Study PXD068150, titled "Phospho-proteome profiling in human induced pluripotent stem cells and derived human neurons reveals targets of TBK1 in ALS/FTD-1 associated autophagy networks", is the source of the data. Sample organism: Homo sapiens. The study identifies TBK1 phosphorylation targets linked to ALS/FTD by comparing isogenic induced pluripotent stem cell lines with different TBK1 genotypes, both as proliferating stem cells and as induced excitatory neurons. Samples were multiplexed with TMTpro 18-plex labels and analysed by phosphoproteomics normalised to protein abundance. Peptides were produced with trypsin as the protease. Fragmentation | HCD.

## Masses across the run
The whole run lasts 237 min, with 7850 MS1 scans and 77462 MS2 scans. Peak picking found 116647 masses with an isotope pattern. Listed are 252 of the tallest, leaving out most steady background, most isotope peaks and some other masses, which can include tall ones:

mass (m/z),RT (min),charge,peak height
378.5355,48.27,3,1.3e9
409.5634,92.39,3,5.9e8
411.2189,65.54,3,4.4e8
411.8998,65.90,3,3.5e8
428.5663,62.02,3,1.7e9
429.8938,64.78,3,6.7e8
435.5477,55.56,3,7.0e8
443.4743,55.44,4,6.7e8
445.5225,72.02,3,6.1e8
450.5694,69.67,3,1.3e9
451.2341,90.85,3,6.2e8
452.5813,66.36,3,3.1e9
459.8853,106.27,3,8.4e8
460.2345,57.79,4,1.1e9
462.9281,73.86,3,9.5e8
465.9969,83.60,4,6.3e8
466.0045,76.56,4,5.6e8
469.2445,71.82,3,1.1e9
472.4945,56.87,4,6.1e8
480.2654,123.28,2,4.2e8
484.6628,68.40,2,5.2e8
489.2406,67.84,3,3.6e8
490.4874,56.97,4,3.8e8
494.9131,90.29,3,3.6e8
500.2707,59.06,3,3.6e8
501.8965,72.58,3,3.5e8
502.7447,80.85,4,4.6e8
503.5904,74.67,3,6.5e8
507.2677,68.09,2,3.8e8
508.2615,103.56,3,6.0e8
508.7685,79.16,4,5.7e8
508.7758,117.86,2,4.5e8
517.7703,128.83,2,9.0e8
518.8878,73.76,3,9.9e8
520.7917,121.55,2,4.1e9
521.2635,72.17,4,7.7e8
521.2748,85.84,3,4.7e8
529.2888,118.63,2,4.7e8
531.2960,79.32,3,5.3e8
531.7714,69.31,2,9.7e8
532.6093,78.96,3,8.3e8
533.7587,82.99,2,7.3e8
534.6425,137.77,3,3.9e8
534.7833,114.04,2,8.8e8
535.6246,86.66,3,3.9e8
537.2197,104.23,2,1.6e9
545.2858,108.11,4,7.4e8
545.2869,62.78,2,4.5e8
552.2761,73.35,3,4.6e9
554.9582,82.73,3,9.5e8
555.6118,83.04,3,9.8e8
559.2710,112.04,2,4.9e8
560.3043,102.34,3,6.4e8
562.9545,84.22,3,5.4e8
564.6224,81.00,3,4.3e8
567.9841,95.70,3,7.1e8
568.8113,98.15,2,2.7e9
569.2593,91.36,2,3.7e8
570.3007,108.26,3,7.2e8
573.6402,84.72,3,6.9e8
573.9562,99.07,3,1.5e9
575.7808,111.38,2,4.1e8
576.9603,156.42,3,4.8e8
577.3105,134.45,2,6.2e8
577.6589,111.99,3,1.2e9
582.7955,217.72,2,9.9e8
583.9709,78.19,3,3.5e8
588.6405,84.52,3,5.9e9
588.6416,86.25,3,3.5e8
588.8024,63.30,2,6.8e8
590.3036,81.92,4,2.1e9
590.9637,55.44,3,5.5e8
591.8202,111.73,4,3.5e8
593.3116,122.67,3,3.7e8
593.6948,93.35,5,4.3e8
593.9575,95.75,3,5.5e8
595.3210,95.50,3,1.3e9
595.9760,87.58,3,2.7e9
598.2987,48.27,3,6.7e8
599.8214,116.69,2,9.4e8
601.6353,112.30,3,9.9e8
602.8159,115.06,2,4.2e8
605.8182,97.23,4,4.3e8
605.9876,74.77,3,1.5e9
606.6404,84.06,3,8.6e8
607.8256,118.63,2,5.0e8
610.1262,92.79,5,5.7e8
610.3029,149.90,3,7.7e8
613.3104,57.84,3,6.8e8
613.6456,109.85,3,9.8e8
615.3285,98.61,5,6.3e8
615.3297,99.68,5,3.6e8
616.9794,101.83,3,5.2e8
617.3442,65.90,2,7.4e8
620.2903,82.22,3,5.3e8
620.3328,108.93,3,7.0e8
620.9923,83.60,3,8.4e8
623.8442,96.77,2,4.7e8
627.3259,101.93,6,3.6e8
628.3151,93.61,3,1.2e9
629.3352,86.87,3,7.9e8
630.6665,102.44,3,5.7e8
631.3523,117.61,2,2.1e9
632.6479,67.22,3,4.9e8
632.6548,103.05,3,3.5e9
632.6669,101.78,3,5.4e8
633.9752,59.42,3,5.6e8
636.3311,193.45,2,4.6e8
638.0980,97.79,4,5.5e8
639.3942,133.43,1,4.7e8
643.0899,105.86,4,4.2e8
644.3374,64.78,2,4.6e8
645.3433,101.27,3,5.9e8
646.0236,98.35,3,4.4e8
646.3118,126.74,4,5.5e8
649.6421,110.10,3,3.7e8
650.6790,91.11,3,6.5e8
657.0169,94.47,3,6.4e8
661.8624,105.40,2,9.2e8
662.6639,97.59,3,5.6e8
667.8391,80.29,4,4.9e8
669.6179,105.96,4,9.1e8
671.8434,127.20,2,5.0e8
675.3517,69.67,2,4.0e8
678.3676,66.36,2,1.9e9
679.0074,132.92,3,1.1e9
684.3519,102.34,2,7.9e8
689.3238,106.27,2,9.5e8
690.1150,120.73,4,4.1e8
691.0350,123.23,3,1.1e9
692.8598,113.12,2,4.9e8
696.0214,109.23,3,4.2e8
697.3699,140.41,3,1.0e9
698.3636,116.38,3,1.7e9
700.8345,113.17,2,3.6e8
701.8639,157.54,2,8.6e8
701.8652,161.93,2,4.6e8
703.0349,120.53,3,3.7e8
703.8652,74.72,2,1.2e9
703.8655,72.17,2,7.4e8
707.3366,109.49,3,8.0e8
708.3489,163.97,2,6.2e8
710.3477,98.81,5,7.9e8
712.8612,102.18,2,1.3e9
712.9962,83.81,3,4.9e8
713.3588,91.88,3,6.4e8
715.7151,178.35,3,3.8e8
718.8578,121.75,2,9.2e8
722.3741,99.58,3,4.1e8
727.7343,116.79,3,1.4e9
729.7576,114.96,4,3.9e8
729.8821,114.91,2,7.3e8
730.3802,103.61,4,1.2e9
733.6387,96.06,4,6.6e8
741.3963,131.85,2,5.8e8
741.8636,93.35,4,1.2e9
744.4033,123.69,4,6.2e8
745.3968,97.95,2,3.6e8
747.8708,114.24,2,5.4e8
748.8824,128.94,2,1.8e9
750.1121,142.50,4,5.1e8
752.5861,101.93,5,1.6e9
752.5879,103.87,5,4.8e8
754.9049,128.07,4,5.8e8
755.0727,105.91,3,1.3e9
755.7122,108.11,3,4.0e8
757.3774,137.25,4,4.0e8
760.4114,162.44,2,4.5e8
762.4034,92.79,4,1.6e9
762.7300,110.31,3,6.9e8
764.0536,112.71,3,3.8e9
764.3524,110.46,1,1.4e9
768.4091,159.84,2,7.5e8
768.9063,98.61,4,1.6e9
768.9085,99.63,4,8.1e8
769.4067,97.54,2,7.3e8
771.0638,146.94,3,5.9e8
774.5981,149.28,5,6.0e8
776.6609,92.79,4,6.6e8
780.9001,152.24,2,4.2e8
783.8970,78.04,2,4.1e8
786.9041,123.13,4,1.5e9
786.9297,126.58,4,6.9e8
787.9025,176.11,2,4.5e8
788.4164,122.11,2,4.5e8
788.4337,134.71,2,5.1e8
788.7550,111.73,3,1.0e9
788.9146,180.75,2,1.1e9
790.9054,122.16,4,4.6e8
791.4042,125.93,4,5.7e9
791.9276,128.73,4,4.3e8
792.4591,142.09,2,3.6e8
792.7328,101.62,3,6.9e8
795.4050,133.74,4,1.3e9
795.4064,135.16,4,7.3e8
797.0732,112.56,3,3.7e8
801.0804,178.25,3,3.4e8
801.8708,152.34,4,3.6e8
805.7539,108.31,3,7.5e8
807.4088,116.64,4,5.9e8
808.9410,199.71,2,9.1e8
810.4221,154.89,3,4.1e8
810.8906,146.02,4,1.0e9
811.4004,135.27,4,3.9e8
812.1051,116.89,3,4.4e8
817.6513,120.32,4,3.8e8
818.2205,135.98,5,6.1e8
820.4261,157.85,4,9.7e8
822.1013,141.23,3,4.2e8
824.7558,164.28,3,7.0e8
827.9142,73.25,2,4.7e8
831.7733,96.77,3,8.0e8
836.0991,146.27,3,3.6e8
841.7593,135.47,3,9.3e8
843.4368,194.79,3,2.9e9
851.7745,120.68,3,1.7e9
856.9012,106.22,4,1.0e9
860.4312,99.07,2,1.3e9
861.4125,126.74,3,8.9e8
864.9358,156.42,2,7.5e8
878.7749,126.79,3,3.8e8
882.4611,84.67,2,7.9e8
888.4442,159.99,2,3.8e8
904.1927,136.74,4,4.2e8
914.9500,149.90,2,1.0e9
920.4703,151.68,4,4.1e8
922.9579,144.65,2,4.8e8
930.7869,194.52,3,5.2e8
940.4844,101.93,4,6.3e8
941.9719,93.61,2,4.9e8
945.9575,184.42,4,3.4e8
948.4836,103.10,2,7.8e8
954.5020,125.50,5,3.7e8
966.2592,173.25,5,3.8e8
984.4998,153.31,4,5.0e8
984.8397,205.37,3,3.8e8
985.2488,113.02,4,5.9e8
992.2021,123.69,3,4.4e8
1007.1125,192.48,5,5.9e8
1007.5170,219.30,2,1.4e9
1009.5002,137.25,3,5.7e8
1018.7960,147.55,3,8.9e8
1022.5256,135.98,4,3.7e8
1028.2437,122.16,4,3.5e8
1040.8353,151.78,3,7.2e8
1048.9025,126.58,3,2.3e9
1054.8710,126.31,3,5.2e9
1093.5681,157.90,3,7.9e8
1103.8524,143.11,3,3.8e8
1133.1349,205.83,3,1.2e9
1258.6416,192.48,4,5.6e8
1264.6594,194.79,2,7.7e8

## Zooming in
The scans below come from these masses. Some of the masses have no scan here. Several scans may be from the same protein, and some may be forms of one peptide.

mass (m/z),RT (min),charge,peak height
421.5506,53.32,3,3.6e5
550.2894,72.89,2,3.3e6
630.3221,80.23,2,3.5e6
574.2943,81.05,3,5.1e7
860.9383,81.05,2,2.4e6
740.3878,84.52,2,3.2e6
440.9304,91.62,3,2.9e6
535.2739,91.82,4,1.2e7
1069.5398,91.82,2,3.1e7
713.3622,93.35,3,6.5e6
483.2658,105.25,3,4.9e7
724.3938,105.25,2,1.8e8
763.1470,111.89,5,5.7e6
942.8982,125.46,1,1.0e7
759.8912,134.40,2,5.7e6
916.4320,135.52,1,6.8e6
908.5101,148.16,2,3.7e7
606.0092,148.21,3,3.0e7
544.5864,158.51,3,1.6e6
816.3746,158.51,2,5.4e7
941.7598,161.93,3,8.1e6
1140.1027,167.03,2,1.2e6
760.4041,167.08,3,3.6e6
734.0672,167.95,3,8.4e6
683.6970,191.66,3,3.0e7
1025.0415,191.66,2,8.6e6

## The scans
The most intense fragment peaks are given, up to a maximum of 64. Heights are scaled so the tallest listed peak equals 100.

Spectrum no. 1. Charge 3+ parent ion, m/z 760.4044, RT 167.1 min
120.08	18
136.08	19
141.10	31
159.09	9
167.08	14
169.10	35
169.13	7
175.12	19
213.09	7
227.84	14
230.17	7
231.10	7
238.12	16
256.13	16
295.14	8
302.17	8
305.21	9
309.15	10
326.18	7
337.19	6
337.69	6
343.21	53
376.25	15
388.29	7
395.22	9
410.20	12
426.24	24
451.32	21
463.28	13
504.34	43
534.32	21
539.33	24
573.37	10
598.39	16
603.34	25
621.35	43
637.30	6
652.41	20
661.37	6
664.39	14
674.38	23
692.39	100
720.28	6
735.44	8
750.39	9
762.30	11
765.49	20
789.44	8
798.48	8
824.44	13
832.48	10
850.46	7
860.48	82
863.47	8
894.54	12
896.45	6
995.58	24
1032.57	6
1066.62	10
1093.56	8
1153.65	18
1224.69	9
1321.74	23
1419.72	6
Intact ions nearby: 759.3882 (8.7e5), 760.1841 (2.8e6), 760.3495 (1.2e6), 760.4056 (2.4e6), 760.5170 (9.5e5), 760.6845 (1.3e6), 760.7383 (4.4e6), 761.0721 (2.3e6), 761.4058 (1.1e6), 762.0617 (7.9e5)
Interpretation: (tmtpro)-ASASAPAPASATEILLT(ph)PAR (firm)
Source protein: Integral membrane protein 2C (ITM2C, Q9NQX7)
Ion assignments: 692.39 -> b5+, 860.48 -> b7+, 343.21 -> y3+, 621.35 -> b4+, 169.10 -> AP internal, 141.10 -> AP-CO internal, 603.34 -> b4-H2O+, 426.24 -> y4-H3PO4+, 539.33 -> y5-H3PO4+, 995.58 -> y9-H3PO4+, 1321.74 -> y13-H3PO4+, 674.38 -> b5-H2O+, 534.32 -> b3+, 652.41 -> y6-H3PO4+, 765.49 -> y7-H3PO4+, 175.12 -> y1+, 1153.65 -> y11-H3PO4+, 238.12 -> SAP-H2O internal, 256.13 -> SAP internal, 376.25 -> b1+, 664.39 -> a5+, 463.28 -> b2+, 894.54 -> y8-H3PO4+, 832.48 -> a7+, 1066.62 -> y10-H3PO4+, 305.21 -> whole tag, 750.39 -> y6+, 1224.69 -> y12-H3PO4+, 789.44 -> b6+, 863.47 -> y7+, 1093.56 -> y9+, 326.18 -> y3-NH3+, 231.10 -> TE internal, 213.09 -> TE-H2O internal, 1419.72 -> y13+, 661.37 -> y13-H3PO4++, 337.19 -> APAP internal, 637.30 -> y5+

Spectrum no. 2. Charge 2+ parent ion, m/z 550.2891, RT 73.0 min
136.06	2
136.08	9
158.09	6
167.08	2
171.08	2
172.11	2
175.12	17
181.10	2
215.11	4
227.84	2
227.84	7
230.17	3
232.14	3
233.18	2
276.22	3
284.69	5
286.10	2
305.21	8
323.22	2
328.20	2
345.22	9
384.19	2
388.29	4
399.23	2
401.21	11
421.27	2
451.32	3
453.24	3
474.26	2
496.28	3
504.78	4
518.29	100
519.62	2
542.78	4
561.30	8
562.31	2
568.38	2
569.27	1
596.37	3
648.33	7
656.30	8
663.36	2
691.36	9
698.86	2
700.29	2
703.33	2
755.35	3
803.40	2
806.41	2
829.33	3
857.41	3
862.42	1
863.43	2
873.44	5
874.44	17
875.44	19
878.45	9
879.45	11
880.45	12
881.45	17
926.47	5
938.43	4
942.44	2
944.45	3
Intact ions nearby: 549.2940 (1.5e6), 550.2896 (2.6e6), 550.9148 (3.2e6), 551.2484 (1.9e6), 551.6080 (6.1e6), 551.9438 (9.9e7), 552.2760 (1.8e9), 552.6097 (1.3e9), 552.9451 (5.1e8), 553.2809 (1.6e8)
Interpretation: (tmtpro)-M(ox)SSEIGR (firm)
Source protein: 3'-5' RNA helicase YTHDC2 (YTHDC2, Q9H6S0)
Ion assignments: 518.29 -> parent-CH4SO++, 175.12 -> y1+, 345.22 -> y3+, 691.36 -> b4-CH4SO+, 561.30 -> y5+, 305.21 -> whole tag, 648.33 -> y6+, 158.09 -> y1-NH3+, 215.11 -> y2-NH3+, 755.35 -> b4+, 232.14 -> y2+, 474.26 -> y4+, 328.20 -> y3-NH3+, 562.31 -> b3-CH4SO+

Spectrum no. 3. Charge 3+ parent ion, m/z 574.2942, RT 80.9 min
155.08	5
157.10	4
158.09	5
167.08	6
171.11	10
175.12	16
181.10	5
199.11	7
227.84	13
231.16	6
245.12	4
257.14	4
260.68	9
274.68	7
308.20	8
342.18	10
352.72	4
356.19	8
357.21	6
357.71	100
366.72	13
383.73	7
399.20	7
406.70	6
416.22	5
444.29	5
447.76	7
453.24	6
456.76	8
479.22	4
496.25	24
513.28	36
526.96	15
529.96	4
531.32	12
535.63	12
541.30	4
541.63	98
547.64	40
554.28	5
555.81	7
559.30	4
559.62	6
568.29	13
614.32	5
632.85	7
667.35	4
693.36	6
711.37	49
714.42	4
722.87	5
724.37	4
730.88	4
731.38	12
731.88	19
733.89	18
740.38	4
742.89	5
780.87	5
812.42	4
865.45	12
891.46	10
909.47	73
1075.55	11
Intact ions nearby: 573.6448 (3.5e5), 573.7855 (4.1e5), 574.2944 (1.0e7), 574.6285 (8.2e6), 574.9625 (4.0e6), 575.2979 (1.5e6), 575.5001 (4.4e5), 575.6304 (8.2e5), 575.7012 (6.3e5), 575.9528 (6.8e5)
Interpretation: (tmtpro)-RSPS(ph)PTPTPGPSR (firm)
Source protein: Histone H3-like centromeric protein A (CENPA, P49450)
Ion assignments: 357.71 -> b4-H3PO4++, 541.63 -> parent-H3PO4+++, 909.47 -> y9+, 711.37 -> y7+, 513.28 -> y5+, 496.25 -> y5-NH3+, 175.12 -> y1+, 568.29 -> parent-H2O+++, 531.32 -> b2-NH3+, 1075.55 -> y11-H3PO4+, 171.11 -> PT-CO internal, 342.18 -> y3-NH3+, 891.46 -> y9-H2O+, 356.19 -> y7++, 456.76 -> b6-H3PO4++, 199.11 -> PT internal, 632.85 -> b10-H3PO4++, 555.81 -> b8-H3PO4++, 274.68 -> b2++, 399.20 -> y4-NH3+, 406.70 -> b4++, 231.16 -> b1++, 693.36 -> y7-H2O+, 158.09 -> y1-NH3+, 614.32 -> y6+, 416.22 -> y4+, 181.10 -> PT-H2O internal, 155.08 -> PG internal, 812.42 -> y8+, 714.42 -> b4-H3PO4+, 245.12 -> y2-NH3+, 257.14 -> y5++

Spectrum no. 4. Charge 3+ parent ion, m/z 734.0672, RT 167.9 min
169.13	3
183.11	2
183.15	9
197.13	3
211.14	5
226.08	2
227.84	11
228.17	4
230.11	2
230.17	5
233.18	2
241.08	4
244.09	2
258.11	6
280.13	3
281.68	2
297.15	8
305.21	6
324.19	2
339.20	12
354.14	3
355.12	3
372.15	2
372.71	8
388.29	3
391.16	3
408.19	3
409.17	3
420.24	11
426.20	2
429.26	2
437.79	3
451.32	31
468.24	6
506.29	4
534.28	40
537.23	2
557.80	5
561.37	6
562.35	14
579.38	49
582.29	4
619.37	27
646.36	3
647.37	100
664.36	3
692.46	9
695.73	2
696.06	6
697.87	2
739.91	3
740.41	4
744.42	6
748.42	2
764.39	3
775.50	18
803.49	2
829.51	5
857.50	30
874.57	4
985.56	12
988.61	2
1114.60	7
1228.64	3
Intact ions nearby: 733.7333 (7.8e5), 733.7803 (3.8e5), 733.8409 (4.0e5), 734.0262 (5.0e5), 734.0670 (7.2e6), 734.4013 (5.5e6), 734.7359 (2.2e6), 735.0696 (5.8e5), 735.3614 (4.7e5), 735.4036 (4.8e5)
Interpretation: (tmtpro)-DNLPLQENVT(ph)IQK(tmtpro) (firm)
Source protein: Kinesin-like protein KIF2C (KIF2C, Q99661)
Ion assignments: 647.37 -> b3+, 579.38 -> y2+, 534.28 -> b2+, 451.32 -> y1+, 857.50 -> b5+, 619.37 -> a3+, 775.50 -> y4-H3PO4+, 562.35 -> y2-NH3+, 339.20 -> PLQ internal, 985.56 -> b6+, 420.24 -> b1+, 183.15 -> LP-CO internal, 692.46 -> y3+, 1114.60 -> b7+, 744.42 -> b4+, 561.37 -> y2-H2O+, 305.21 -> whole tag, 468.24 -> PLQE internal, 258.11 -> QE internal, 211.14 -> LP internal, 829.51 -> a5+, 506.29 -> a2+, 582.29 -> PLQEN internal, 874.57 -> y5-H3PO4+, 1228.64 -> b8+, 354.14 -> QEN-H2O internal, 437.79 -> y5-H3PO4++, 244.09 -> EN internal, 372.15 -> QEN internal, 226.08 -> EN-H2O internal, 281.68 -> y2-NH3++, 988.61 -> y6-H3PO4+, 230.11 -> QE-CO internal

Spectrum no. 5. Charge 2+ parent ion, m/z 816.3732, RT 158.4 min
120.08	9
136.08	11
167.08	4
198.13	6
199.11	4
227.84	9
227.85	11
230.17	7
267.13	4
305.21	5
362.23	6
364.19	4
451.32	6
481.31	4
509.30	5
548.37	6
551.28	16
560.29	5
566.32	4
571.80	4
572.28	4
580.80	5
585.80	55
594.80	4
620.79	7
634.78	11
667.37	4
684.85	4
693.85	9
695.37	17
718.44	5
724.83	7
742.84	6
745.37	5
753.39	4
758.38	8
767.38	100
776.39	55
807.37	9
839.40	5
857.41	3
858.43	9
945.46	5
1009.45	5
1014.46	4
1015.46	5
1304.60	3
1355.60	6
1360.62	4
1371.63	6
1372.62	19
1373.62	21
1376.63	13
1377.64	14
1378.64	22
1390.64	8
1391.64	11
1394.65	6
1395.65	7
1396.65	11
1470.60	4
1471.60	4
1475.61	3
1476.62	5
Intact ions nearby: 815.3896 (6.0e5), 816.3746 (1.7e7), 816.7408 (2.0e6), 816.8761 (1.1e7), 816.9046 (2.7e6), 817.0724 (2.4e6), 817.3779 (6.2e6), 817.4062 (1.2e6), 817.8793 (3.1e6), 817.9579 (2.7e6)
Interpretation: (tmtpro)-GFGEYSRS(ph)PTF (firm)
Source protein: BRCA1-A complex subunit Abraxas 1 (ABRAXAS1, Q6UWZ7)
Ion assignments: 767.38 -> parent-H3PO4++, 585.80 -> b8-H3PO4++, 695.37 -> b4+, 551.28 -> b7++, 634.78 -> b8++, 136.08 -> imm. Y, 807.37 -> parent-H2O++, 120.08 -> imm. F, 858.43 -> b5+, 724.83 -> b10-H2O++, 362.23 -> b1+, 509.30 -> b2+, 305.21 -> whole tag, 839.40 -> y7-H3PO4+, 945.46 -> b6+, 684.85 -> b10-H3PO4++, 364.19 -> y3+, 267.13 -> y2+, 566.32 -> b3+, 667.37 -> a4+, 481.31 -> a2+, 199.11 -> PT internal

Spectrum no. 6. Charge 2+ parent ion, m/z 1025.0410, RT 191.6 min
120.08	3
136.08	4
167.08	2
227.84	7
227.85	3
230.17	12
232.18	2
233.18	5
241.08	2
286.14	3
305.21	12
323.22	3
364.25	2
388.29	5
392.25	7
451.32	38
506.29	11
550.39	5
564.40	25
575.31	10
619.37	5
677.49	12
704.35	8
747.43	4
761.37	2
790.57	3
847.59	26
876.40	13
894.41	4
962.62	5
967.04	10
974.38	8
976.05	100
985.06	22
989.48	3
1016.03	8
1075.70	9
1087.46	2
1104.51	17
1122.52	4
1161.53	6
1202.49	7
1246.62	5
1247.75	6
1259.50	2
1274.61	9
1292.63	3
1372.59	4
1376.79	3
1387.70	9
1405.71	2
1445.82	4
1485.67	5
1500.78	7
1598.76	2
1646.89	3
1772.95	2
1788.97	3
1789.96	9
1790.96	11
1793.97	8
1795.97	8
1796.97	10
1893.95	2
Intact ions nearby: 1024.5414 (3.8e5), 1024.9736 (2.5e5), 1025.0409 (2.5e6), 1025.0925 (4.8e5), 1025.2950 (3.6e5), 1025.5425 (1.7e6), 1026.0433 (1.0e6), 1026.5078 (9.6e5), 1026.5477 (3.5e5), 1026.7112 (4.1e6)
Interpretation: (tmtpro)-SNS(ph)EGDLDGLILK(tmtpro) (firm)
Source protein: Zinc finger protein 84 (ZNF84, P51523)
Ion assignments: 976.05 -> parent-H3PO4++, 451.32 -> y1+, 847.59 -> y5+, 564.40 -> y2+, 1104.51 -> b8-H3PO4+, 876.40 -> b6-H3PO4+, 677.49 -> y3+, 305.21 -> whole tag, 506.29 -> b2+, 575.31 -> b3-H3PO4+, 1075.70 -> y7+, 1274.61 -> b10-H3PO4+, 1387.70 -> b11-H3PO4+, 1016.03 -> parent-H2O++, 704.35 -> b4-H3PO4+, 974.38 -> b6+, 392.25 -> b1+, 1202.49 -> b8+, 1500.78 -> b12-H3PO4+, 1161.53 -> b9-H3PO4+, 1247.75 -> y9+, 962.62 -> y6+, 1485.67 -> b11+, 1445.82 -> y11-H3PO4+, 1372.59 -> b10+, 1376.79 -> y10+, 989.48 -> b7-H3PO4+, 790.57 -> y4+, 286.14 -> GDL internal, 761.37 -> b5-H3PO4+, 1087.46 -> b7+, 1259.50 -> b9+, 1598.76 -> b12+, 364.25 -> a1+

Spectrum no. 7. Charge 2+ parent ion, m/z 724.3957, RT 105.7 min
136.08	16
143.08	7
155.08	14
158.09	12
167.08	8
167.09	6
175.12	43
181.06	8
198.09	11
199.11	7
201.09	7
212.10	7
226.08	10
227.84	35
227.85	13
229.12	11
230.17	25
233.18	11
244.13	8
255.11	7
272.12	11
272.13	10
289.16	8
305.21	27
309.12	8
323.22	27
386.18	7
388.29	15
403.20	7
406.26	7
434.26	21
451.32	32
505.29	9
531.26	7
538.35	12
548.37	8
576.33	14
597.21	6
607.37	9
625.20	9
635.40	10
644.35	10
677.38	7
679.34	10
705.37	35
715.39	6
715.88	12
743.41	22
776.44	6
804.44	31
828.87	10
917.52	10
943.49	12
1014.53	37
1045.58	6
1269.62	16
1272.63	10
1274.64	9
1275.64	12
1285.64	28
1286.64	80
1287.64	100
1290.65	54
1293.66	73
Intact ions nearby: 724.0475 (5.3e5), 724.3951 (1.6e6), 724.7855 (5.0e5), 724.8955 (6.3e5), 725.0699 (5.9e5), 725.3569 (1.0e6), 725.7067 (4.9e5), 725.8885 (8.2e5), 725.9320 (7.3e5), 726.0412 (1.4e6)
Interpretation: (tmtpro)-EAAEVLQNNR (firm)
Source protein: NEDD8-conjugating enzyme Ubc12 (UBE2M, P61081)
Ion assignments: 175.12 -> y1+, 1014.53 -> y9+, 705.37 -> b4+, 804.44 -> b5+, 305.21 -> whole tag, 743.41 -> y6+, 434.26 -> b1+, 576.33 -> b3+, 158.09 -> y1-NH3+, 943.49 -> y8+, 715.88 -> parent-NH3++, 272.12 -> AAE internal, 917.52 -> b6+, 272.13 -> y2-NH3+, 644.35 -> y5+, 505.29 -> b2+, 289.16 -> y2+, 406.26 -> a1+, 677.38 -> a4+, 531.26 -> y4+, 386.18 -> y3-NH3+, 403.20 -> y3+, 715.39 -> parent-H2O++, 1045.58 -> b7+, 776.44 -> a5+

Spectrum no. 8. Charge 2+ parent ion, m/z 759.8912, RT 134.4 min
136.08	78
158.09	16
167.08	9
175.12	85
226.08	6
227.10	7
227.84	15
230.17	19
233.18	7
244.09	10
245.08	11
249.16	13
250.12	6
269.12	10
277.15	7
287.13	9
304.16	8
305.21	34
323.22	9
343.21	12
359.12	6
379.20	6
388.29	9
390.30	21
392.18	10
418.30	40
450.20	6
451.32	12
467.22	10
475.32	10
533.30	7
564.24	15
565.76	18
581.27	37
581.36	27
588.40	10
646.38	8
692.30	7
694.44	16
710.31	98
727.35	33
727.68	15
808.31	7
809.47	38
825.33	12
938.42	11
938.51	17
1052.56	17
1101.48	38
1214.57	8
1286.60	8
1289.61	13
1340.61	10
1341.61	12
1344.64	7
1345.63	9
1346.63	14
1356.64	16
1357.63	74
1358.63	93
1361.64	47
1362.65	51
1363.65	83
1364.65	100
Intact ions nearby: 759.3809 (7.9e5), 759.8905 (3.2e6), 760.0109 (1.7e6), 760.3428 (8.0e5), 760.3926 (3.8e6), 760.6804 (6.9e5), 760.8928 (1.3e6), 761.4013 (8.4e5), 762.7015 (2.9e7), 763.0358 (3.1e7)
Interpretation: (tmtpro)-IYLDENYER (firm)
Source protein: Integral membrane protein 2C (ITM2C, Q9NQX7)
Ion assignments: 710.31 -> y5+, 175.12 -> y1+, 136.08 -> imm. Y, 418.30 -> b1+, 1101.48 -> y8+, 809.47 -> b4+, 581.27 -> y4+, 305.21 -> whole tag, 581.36 -> b2+, 390.30 -> a1+, 938.51 -> b5+, 1052.56 -> b6+, 694.44 -> b3+, 158.09 -> y1-NH3+, 564.24 -> y4-NH3+, 249.16 -> YL-CO internal, 825.33 -> y6+, 245.08 -> DE internal, 938.42 -> y7+, 244.09 -> EN internal, 392.18 -> YLD internal, 467.22 -> y3+, 287.13 -> y2-NH3+, 304.16 -> y2+, 692.30 -> y5-H2O+, 808.31 -> y6-NH3+, 277.15 -> YL internal, 450.20 -> y3-NH3+, 226.08 -> EN-H2O internal, 359.12 -> DEN internal

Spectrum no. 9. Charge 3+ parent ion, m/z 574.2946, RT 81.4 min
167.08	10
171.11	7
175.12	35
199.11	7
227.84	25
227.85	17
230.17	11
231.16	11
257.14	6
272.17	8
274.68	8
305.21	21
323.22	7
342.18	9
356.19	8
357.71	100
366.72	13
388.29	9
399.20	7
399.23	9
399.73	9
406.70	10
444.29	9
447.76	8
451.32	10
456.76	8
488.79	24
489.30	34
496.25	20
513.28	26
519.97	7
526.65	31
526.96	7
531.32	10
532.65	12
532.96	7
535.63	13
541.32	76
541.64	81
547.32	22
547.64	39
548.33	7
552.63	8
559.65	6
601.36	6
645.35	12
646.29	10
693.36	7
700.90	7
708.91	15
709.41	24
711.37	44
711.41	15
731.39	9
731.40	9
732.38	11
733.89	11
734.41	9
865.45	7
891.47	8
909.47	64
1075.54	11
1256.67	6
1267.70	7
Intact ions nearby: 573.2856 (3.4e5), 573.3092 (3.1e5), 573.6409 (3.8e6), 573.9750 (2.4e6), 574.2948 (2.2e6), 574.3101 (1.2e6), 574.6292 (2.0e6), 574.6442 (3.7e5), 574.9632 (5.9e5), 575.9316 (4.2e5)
The same precursor as scan 3. The peaks in common include scan 3's b2++, b4++, y1+, y5+, y5++, y7+, y7++ and y9+.
Interpretation: (tmtpro)-RSPS(ph)PTPTPGPSR (firm)
Source protein: Histone H3-like centromeric protein A (CENPA, P49450)
Ion assignments: 357.71 -> b4-H3PO4++, 541.64 -> parent-H3PO4+++, 909.47 -> y9+, 711.37 -> y7+, 175.12 -> y1+, 513.28 -> y5+, 305.21 -> whole tag, 496.25 -> y5-NH3+, 231.16 -> b1++, 1075.54 -> y11-H3PO4+, 406.70 -> b4++, 531.32 -> b2-NH3+, 342.18 -> y3-NH3+, 356.19 -> y7++, 891.47 -> y9-H2O+, 274.68 -> b2++, 456.76 -> b6-H3PO4++, 693.36 -> y7-H2O+, 171.11 -> PT-CO internal, 199.11 -> PT internal, 399.20 -> y4-NH3+, 257.14 -> y5++

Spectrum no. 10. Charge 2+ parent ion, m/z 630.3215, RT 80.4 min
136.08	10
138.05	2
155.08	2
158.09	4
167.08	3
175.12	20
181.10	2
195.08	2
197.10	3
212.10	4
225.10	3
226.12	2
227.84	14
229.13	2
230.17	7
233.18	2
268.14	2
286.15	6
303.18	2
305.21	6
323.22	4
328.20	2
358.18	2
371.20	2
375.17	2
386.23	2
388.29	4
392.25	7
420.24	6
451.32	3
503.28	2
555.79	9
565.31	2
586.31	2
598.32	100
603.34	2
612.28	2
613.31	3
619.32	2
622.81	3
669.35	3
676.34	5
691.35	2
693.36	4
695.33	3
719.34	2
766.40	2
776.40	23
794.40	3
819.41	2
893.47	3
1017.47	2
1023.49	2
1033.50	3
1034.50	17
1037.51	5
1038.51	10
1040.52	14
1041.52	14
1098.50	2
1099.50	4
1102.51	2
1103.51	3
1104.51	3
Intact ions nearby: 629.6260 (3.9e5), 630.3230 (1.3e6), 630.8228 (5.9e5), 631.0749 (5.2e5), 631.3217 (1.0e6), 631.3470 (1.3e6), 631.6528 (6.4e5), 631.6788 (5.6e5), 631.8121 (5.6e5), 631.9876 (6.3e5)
Interpretation: (tmtpro)-DM(ox)QYVQR (firm)
Source protein: Cytoplasmic 60S subunit biogenesis factor ZNF622 (ZNF622, Q969S3)
Ion assignments: 598.32 -> parent-CH4SO++, 776.40 -> y6-CH4SO+, 175.12 -> y1+, 136.08 -> imm. Y, 392.25 -> a1+, 420.24 -> b1+, 305.21 -> whole tag, 286.15 -> y2-NH3+, 676.34 -> y5-NH3+, 693.36 -> y5+, 158.09 -> y1-NH3+, 794.40 -> b4-CH4SO+, 695.33 -> b3+, 893.47 -> b5-CH4SO+, 565.31 -> y4+, 303.18 -> y2+, 503.28 -> b2-CH4SO+

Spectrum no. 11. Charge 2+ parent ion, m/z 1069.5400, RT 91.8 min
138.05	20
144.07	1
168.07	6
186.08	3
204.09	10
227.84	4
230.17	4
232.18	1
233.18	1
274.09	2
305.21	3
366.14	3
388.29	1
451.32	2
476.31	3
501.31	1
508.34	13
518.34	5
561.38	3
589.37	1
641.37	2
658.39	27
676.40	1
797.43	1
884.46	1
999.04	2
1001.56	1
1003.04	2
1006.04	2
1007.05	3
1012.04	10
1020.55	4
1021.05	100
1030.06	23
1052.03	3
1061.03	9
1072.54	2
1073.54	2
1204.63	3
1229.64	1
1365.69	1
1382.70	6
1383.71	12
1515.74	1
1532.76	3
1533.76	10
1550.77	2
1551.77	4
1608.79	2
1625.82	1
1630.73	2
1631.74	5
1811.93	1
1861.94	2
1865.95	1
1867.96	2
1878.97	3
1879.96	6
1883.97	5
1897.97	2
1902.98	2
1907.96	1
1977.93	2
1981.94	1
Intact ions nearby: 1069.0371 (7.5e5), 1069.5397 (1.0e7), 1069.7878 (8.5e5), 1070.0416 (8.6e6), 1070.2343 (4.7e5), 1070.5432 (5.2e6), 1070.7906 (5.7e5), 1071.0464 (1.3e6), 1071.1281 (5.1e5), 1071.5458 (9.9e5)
Interpretation: (tmtpro)-GRAS(ph)PGGVSTSSSDGK(tmtpro) (firm)
Source protein: Atrophin-1 (ATN1, P54259)
Ion assignments: 658.39 -> b4-H3PO4+, 508.34 -> y2+, 1061.03 -> parent-NH3++, 1382.70 -> y12+, 518.34 -> b2+, 1020.55 -> parent-H3PO4++, 561.38 -> a3+, 1532.76 -> b14-H3PO4+, 305.21 -> whole tag, 1073.54 -> y8+ 13C, 1072.54 -> y8+, 1630.73 -> b14+, 451.32 -> y1+, 589.37 -> b3+, 797.43 -> y5+, 884.46 -> y6+, 501.31 -> b2-NH3+

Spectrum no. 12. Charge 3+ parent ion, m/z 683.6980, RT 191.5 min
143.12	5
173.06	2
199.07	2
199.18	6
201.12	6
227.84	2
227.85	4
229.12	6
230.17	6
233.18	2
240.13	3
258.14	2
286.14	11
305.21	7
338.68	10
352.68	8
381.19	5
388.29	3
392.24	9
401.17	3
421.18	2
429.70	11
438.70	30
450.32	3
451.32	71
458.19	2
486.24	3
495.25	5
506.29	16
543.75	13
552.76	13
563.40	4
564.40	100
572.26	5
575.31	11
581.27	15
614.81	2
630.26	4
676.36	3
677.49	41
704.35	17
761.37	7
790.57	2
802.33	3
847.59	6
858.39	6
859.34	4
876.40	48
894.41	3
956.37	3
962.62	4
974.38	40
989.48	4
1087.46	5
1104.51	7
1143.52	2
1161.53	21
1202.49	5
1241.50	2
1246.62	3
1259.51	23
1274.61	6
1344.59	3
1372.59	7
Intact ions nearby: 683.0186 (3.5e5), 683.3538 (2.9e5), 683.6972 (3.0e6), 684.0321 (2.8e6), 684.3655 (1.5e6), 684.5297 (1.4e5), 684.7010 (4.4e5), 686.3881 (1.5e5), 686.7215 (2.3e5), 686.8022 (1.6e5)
The same neutral mass as scan 6, at another charge and at about the same time. Recurring here: that scan's b9+, b10+, y1+, y2+, y3+, y4+, y5+ and y6+.
Interpretation: (tmtpro)-SNS(ph)EGDLDGLILK(tmtpro) (firm)
Source protein: Zinc finger protein 84 (ZNF84, P51523)
Ion assignments: 564.40 -> y2+, 451.32 -> y1+, 876.40 -> b6-H3PO4+, 677.49 -> y3+, 974.38 -> b6+, 1259.51 -> b9+, 1161.53 -> b9-H3PO4+, 704.35 -> b4-H3PO4+, 506.29 -> b2+, 575.31 -> b3-H3PO4+, 286.14 -> GDL internal, 392.24 -> b1+, 1372.59 -> b10+, 1104.51 -> b8-H3PO4+, 305.21 -> whole tag, 761.37 -> b5-H3PO4+, 229.12 -> DL internal, 1274.61 -> b10-H3PO4+, 201.12 -> DL-CO internal, 847.59 -> y5+, 1087.46 -> b7+, 1202.49 -> b8+, 859.34 -> b5+, 989.48 -> b7-H3PO4+, 962.62 -> y6+, 956.37 -> b6-H2O+, 802.33 -> b4+, 401.17 -> GDLD internal, 1344.59 -> a10+, 173.06 -> GD internal, 790.57 -> y4+, 1241.50 -> b9-H2O+

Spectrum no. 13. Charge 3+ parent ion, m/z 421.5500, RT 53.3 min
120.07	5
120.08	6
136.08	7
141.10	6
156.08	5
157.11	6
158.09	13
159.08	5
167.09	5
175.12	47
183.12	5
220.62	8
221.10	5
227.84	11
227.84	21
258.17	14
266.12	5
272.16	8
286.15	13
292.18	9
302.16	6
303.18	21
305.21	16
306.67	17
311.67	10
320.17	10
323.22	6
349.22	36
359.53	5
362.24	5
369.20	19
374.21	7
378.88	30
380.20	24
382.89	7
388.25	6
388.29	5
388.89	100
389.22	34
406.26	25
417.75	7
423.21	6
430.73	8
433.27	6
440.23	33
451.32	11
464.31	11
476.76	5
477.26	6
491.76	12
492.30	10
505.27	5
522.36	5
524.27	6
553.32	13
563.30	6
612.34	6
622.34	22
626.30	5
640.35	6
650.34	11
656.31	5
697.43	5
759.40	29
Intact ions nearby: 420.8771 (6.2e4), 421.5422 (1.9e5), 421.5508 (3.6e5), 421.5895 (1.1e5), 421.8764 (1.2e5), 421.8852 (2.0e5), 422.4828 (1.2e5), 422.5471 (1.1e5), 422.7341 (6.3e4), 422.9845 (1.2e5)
Interpretation: (tmtpro)-THS(ph)LHQR (good)
Source protein: NHS-like protein 3 (NHSL3, Q9P206)
Ion assignments: 388.89 -> parent-H3PO4+++, 175.12 -> y1+, 440.23 -> y3+, 759.40 -> y6-H3PO4+, 406.26 -> b1+, 380.20 -> y6-H3PO4++, 622.34 -> y5-H3PO4+, 303.18 -> y2+, 306.67 -> b3-H3PO4++, 305.21 -> whole tag, 286.15 -> y2-NH3+, 553.32 -> y4+, 158.09 -> y1-NH3+, 311.67 -> y5-H3PO4++, 220.62 -> y3++, 272.16 -> b2++, 423.21 -> y3-NH3+, 157.11 -> y1-H2O+, 612.34 -> b3-H3PO4+, 266.12 -> HQ internal

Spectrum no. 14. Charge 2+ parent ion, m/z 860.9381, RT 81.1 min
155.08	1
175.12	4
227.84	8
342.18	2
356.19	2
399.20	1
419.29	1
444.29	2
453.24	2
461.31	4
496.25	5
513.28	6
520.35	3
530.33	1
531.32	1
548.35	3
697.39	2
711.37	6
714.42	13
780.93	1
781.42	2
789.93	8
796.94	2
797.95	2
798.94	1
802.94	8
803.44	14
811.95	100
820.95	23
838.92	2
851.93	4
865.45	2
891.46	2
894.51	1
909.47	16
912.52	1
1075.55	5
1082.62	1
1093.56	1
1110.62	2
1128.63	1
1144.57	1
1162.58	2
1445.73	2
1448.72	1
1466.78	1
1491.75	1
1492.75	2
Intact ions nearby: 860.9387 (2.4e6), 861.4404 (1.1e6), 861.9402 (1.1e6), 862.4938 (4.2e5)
The same neutral mass as scan 9, in a different charge state and at about the same time. Shared peaks include scan 9's y1+, y5+, y7+, y7++ and y9+.
Interpretation: (tmtpro)-RSPS(ph)PTPTPGPSR (firm)
Source protein: Histone H3-like centromeric protein A (CENPA, P49450)
Ion assignments: 811.95 -> parent-H3PO4++, 909.47 -> y9+, 714.42 -> b4-H3PO4+, 711.37 -> y7+, 513.28 -> y5+, 496.25 -> y5-NH3+, 1075.55 -> y11-H3PO4+, 851.93 -> parent-H2O++, 461.31 -> b1+, 175.12 -> y1+, 520.35 -> a2+, 548.35 -> b2+, 1110.62 -> b8-H3PO4+, 1162.58 -> y12-H3PO4+, 342.18 -> y3-NH3+, 356.19 -> y7++, 891.46 -> y9-H2O+, 399.20 -> y4-NH3+, 912.52 -> b6-H3PO4+, 531.32 -> b2-NH3+, 530.33 -> b2-H2O+, 155.08 -> PG internal

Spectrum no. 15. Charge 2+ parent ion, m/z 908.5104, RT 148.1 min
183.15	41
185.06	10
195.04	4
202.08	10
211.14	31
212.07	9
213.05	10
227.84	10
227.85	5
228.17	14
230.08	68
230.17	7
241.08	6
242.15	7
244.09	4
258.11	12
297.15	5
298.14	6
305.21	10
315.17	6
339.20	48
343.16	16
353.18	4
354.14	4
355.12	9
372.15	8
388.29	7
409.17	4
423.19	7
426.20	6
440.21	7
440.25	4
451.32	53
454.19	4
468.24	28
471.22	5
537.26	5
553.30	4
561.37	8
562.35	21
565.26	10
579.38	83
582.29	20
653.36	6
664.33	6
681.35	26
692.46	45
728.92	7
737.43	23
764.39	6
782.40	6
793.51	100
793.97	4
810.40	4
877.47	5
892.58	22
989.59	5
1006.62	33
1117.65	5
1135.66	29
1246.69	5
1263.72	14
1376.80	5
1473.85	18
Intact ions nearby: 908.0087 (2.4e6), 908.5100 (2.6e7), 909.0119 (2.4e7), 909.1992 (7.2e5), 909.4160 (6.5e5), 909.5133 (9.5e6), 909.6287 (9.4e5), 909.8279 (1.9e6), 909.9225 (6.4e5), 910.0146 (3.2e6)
Compared with scan 4, the neutral mass is about 384.17 Da lighter. Shared peaks include scan 4's y1+, y2+ and y3+.
Interpretation: DNLPLQENVTIQK(tmtpro) (firm)
Source protein: Kinesin-like protein KIF2C (KIF2C, Q99661)
Ion assignments: 793.51 -> y4+, 579.38 -> y2+, 230.08 -> b2+, 451.32 -> y1+, 339.20 -> PLQ internal, 692.46 -> y3+, 183.15 -> LP-CO internal, 1006.62 -> y6+, 211.14 -> LP internal, 1135.66 -> y7+, 468.24 -> PLQE internal, 681.35 -> b6+, 737.43 -> y10++, 892.58 -> y5+, 562.35 -> y2-NH3+, 582.29 -> PLQEN internal, 1473.85 -> y10+, 343.16 -> b3+, 1263.72 -> y8+, 258.11 -> QE internal, 305.21 -> whole tag, 202.08 -> a2+, 213.05 -> b2-NH3+, 212.07 -> b2-H2O+, 372.15 -> QEN internal, 561.37 -> y2-H2O+, 440.21 -> b4+, 423.19 -> b4-NH3+, 728.92 -> y10-NH3++, 242.15 -> LQ internal, 664.33 -> b6-NH3+, 653.36 -> a6+, 315.17 -> a3+, 782.40 -> a7+, 1246.69 -> y8-NH3+, 1376.80 -> y9+, 1117.65 -> y7-H2O+, 471.22 -> QENV internal, 989.59 -> y6-NH3+, 354.14 -> QEN-H2O internal, 244.09 -> EN internal, 793.97 -> y11++, 810.40 -> b7+, 553.30 -> b5+

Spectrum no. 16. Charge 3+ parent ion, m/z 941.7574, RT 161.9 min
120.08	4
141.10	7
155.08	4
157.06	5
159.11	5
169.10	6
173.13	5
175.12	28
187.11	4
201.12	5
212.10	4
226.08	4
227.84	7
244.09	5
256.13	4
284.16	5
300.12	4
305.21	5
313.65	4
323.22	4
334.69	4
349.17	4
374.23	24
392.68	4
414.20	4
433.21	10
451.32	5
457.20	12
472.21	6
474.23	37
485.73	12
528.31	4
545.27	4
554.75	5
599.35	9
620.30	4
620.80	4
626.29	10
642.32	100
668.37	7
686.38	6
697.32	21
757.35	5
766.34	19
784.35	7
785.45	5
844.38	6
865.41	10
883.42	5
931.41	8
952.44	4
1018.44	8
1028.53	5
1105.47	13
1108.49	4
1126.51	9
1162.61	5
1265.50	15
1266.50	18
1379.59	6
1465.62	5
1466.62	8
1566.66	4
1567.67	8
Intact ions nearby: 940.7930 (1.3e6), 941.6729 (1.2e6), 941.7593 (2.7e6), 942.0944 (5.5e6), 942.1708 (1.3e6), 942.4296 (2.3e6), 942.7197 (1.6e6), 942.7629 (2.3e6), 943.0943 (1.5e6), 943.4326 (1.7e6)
Interpretation: (tmtpro)-S(ph)PGASVSSSLTSLC(cam)SSSSDPAPSDR (firm)
Source protein: NHS-like protein 3 (NHSL3, Q9P206)
Ion assignments: 642.32 -> y6+, 474.23 -> y4+, 175.12 -> y1+, 697.32 -> b4+, 766.34 -> b5-H2O+, 1266.50 -> y12+ 13C, 1265.50 -> y12+, 1105.47 -> y11+, 457.20 -> y4-NH3+, 865.41 -> b6-H2O+, 626.29 -> b3+, 599.35 -> b4-H3PO4+, 1126.51 -> b9-H2O+, 1018.44 -> y10+, 1466.62 -> y14+ 13C, 931.41 -> y9+, 141.10 -> PA-CO internal, 784.35 -> b5+, 686.38 -> b5-H3PO4+, 472.21 -> b1+, 844.38 -> y8+, 169.10 -> PA internal, 159.11 -> SV-CO internal, 883.42 -> b6+, 1465.62 -> y14+, 173.13 -> SL-CO internal, 757.35 -> y7+, 305.21 -> whole tag, 201.12 -> SL internal, 785.45 -> b6-H3PO4+, 528.31 -> b3-H3PO4+, 952.44 -> b7-H2O+, 256.13 -> APS internal, 187.11 -> SV internal, 1566.66 -> y15+, 300.12 -> SDP internal, 545.27 -> y5+, 155.08 -> PG internal

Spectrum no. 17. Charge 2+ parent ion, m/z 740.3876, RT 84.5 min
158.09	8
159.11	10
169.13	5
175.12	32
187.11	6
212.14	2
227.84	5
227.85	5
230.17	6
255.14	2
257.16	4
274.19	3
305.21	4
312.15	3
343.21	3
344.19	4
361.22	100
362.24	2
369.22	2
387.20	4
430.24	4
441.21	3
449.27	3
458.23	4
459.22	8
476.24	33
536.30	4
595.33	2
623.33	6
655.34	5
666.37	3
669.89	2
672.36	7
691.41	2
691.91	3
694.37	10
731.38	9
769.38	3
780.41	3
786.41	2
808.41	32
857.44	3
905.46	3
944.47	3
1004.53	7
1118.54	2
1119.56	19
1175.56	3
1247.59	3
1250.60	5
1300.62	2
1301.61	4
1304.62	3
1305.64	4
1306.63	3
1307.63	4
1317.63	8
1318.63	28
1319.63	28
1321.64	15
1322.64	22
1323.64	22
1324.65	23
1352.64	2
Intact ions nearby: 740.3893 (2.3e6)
Interpretation: (tmtpro)-GSSSANPVN(deam)SVR (firm)
Source protein: Kinesin-like protein KIF2C (KIF2C, Q99661)
Ion assignments: 361.22 -> y3+, 476.24 -> y4+, 808.41 -> b6+, 175.12 -> y1+, 1119.56 -> b9+, 159.11 -> SV-CO internal, 694.37 -> b5+, 731.38 -> parent-H2O++, 459.22 -> y4-NH3+, 158.09 -> y1-NH3+, 1004.53 -> b8+, 672.36 -> y6+, 623.33 -> b4+, 187.11 -> SV internal, 655.34 -> y6-NH3+, 536.30 -> b3+, 257.16 -> y2-NH3+, 344.19 -> y3-NH3+, 458.23 -> y4-H2O+, 305.21 -> whole tag, 449.27 -> b2+, 343.21 -> y3-H2O+, 769.38 -> y7-NH3+, 905.46 -> b7+, 312.15 -> PVN(deam) internal, 944.47 -> y9+, 780.41 -> a6+, 666.37 -> a5+, 274.19 -> y2+, 857.44 -> y8+, 362.24 -> b1+, 786.41 -> y7+, 595.33 -> a4+, 1118.54 -> y11+

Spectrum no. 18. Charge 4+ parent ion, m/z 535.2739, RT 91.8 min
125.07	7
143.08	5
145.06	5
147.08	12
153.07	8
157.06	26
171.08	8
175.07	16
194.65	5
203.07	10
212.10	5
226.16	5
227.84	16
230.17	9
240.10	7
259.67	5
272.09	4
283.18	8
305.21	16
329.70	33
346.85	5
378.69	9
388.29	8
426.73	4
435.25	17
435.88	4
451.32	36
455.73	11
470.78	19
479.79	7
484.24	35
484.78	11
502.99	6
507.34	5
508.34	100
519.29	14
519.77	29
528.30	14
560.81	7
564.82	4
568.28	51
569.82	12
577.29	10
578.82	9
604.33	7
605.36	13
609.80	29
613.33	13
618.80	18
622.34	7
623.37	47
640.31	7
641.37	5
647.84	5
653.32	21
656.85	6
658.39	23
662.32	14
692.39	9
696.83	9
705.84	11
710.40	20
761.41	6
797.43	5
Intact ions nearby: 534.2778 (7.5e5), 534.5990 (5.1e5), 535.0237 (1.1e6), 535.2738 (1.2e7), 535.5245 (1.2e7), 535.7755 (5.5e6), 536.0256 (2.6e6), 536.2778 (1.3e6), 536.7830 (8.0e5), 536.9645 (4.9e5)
Same neutral mass as scan 11, in a different charge state and at about the same time. The peaks in common include that scan's y1+, y2+ and y5+.
Interpretation: (tmtpro)-GRAS(ph)PGGVSTSSSDGK(tmtpro) (firm)
Source protein: Atrophin-1 (ATN1, P54259)
Ion assignments: 508.34 -> y2+, 568.28 -> b9-H2O++, 623.37 -> y3+, 451.32 -> y1+, 484.24 -> b7++, 329.70 -> b4-H3PO4++, 157.06 -> SS-H2O internal, 658.39 -> b4-H3PO4+, 710.40 -> y4+, 618.80 -> b10-H2O++, 435.25 -> b7-H3PO4++, 175.07 -> SS internal, 305.21 -> whole tag, 662.32 -> b11-H2O++, 528.30 -> b9-H3PO4++, 605.36 -> y3-H2O+, 147.08 -> SS-CO internal, 484.78 -> b8-H3PO4++, 705.84 -> b12-H2O++, 455.73 -> b6++, 577.29 -> b9++, 203.07 -> SD internal, 578.82 -> b10-H3PO4++, 378.69 -> b4++, 692.39 -> y4-H2O+, 622.34 -> b11-H3PO4++, 797.43 -> y5+, 212.10 -> PGG internal, 259.67 -> b2++, 226.16 -> y1++

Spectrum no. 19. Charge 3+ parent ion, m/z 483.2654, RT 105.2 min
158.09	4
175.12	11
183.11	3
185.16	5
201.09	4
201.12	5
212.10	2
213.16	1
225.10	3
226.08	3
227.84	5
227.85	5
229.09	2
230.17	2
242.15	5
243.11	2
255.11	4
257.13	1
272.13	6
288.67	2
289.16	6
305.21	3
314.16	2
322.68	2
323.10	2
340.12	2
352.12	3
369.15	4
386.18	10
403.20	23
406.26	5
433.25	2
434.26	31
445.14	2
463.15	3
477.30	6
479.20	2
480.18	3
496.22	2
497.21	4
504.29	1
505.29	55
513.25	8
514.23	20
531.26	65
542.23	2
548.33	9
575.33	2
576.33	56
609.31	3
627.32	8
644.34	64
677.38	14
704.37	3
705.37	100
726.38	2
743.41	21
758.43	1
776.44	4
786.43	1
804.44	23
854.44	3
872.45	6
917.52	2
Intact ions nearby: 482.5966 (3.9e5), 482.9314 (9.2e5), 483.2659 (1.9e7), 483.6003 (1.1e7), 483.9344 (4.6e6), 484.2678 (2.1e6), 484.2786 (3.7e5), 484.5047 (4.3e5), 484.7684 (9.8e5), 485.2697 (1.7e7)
The same neutral mass as scan 7, at another charge. The peaks in common include scan 7's b5+, b6+, y1+, y2+, y3+, y4+, y5+ and y6+.
Interpretation: (tmtpro)-EAAEVLQNNR (firm)
Source protein: NEDD8-conjugating enzyme Ubc12 (UBE2M, P61081)
Ion assignments: 705.37 -> b4+, 531.26 -> y4+, 644.34 -> y5+, 576.33 -> b3+, 505.29 -> b2+, 434.26 -> b1+, 403.20 -> y3+, 804.44 -> b5+, 743.41 -> y6+, 514.23 -> y4-NH3+, 677.38 -> a4+, 175.12 -> y1+, 386.18 -> y3-NH3+, 548.33 -> a3+, 513.25 -> y4-H2O+, 627.32 -> y5-NH3+, 477.30 -> a2+, 272.13 -> y2-NH3+, 289.16 -> y2+, 872.45 -> y7+, 406.26 -> a1+, 185.16 -> VL-CO internal, 242.15 -> LQ internal, 776.44 -> a5+, 158.09 -> y1-NH3+, 201.09 -> AE internal, 305.21 -> whole tag, 854.44 -> y7-H2O+, 243.11 -> QN internal, 229.09 -> NN internal, 726.38 -> y6-NH3+, 322.68 -> y5++, 917.52 -> b6+, 314.16 -> y5-NH3++, 786.43 -> b5-H2O+, 213.16 -> VL internal

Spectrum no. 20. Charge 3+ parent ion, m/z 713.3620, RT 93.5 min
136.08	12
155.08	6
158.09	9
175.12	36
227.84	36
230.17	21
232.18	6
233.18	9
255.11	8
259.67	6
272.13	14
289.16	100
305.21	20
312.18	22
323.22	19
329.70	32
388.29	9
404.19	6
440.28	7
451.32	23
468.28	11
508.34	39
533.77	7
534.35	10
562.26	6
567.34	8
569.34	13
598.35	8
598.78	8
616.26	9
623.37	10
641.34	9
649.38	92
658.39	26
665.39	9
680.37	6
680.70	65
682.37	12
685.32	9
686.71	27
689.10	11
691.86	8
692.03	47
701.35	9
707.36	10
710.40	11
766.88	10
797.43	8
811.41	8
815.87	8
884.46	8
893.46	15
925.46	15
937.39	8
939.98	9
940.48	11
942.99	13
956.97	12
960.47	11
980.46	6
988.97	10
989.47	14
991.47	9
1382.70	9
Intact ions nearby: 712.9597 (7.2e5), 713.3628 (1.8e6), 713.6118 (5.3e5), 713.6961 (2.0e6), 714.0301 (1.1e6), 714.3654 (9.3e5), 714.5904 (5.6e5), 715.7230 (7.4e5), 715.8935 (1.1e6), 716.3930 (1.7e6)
Same neutral mass as scan 11, in a different charge state, but 2 min later. Recurring here: that scan's y1+, y2+, y5+, y6+ and y12+.
Interpretation: (tmtpro)-GRAS(ph)PGGVSTSSSDGK(tmtpro) (firm)
Source protein: Atrophin-1 (ATN1, P54259)
Ion assignments: 680.70 -> parent-H3PO4+++, 508.34 -> y2+, 329.70 -> b4-H3PO4++, 658.39 -> b4-H3PO4+, 451.32 -> y1+, 305.21 -> whole tag, 710.40 -> y4+, 623.37 -> y3+, 707.36 -> parent-H2O+++, 766.88 -> b14-H3PO4++, 1382.70 -> y12+, 884.46 -> y6+, 815.87 -> b14++, 797.43 -> y5+, 691.86 -> y12++, 533.77 -> b8++, 259.67 -> b2++

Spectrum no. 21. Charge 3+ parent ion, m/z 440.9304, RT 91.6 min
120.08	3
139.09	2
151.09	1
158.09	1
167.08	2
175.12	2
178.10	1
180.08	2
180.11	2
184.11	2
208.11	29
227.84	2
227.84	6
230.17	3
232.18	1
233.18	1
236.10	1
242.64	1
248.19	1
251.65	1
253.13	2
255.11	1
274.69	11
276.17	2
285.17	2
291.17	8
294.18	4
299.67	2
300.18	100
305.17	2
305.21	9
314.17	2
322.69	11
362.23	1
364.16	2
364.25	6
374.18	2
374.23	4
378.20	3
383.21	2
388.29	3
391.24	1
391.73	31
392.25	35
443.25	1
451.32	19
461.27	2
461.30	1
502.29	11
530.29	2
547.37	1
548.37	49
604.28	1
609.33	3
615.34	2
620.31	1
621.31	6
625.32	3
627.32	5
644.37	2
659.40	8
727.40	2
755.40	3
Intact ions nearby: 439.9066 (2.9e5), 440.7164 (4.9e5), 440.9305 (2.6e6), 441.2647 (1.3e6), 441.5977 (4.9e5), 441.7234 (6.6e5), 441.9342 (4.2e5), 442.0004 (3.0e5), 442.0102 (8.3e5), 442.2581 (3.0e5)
Interpretation: not identified

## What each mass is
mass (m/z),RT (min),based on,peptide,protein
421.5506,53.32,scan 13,(tmtpro)-THS(ph)LHQR,NHSL3
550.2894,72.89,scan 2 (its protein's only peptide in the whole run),(tmtpro)-M(ox)SSEIGR,YTHDC2 (rests on one peptide)
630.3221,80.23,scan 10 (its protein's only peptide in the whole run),(tmtpro)-DM(ox)QYVQR,ZNF622 (rests on one peptide)
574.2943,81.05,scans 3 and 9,(tmtpro)-RSPS(ph)PTPTPGPSR,CENPA
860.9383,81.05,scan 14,(tmtpro)-RSPS(ph)PTPTPGPSR,CENPA
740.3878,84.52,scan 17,(tmtpro)-GSSSANPVN(deam)SVR,KIF2C
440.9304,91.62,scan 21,unknown,-
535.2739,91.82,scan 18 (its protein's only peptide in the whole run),(tmtpro)-GRAS(ph)PGGVSTSSSDGK(tmtpro),ATN1 (rests on one peptide)
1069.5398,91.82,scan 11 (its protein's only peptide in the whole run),(tmtpro)-GRAS(ph)PGGVSTSSSDGK(tmtpro),ATN1 (rests on one peptide)
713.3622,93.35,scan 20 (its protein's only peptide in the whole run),(tmtpro)-GRAS(ph)PGGVSTSSSDGK(tmtpro),ATN1 (rests on one peptide)
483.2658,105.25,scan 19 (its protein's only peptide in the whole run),(tmtpro)-EAAEVLQNNR,UBE2M (rests on one peptide)
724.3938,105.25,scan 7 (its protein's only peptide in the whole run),(tmtpro)-EAAEVLQNNR,UBE2M (rests on one peptide)
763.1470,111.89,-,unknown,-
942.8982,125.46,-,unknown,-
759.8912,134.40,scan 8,(tmtpro)-IYLDENYER,ITM2C
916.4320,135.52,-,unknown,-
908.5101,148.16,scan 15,DNLPLQENVTIQK(tmtpro),KIF2C
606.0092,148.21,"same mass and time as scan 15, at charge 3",DNLPLQENVTIQK(tmtpro),KIF2C
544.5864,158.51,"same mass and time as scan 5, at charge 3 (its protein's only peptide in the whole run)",(tmtpro)-GFGEYSRS(ph)PTF,ABRAXAS1 (rests on one peptide)
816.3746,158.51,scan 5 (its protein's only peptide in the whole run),(tmtpro)-GFGEYSRS(ph)PTF,ABRAXAS1 (rests on one peptide)
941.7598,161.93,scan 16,(tmtpro)-S(ph)PGASVSSSLTSLC(cam)SSSSDPAPSDR,NHSL3
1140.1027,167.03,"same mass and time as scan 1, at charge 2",(tmtpro)-ASASAPAPASATEILLT(ph)PAR,ITM2C
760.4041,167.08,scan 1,(tmtpro)-ASASAPAPASATEILLT(ph)PAR,ITM2C
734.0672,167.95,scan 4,(tmtpro)-DNLPLQENVT(ph)IQK(tmtpro),KIF2C
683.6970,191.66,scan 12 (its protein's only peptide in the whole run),(tmtpro)-SNS(ph)EGDLDGLILK(tmtpro),ZNF84 (rests on one peptide)
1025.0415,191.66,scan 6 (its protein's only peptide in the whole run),(tmtpro)-SNS(ph)EGDLDGLILK(tmtpro),ZNF84 (rests on one peptide)

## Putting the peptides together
- Scans 1 and 8: 2 peptides of Integral membrane protein 2C (ITM2C, Q9NQX7). These scans cover residues 21-40 and 120-128 of its 267 residues.
- Scans 4, 15 and 17: 2 peptides of Kinesin-like protein KIF2C (KIF2C, Q99661). These scans cover residues 78-90 and 178-189 of its 725 residues.
- Scans 13 and 16: 2 peptides of NHS-like protein 3 (NHSL3, Q9P206). These scans cover residues 445-451 and 562-586 of its 1035 residues.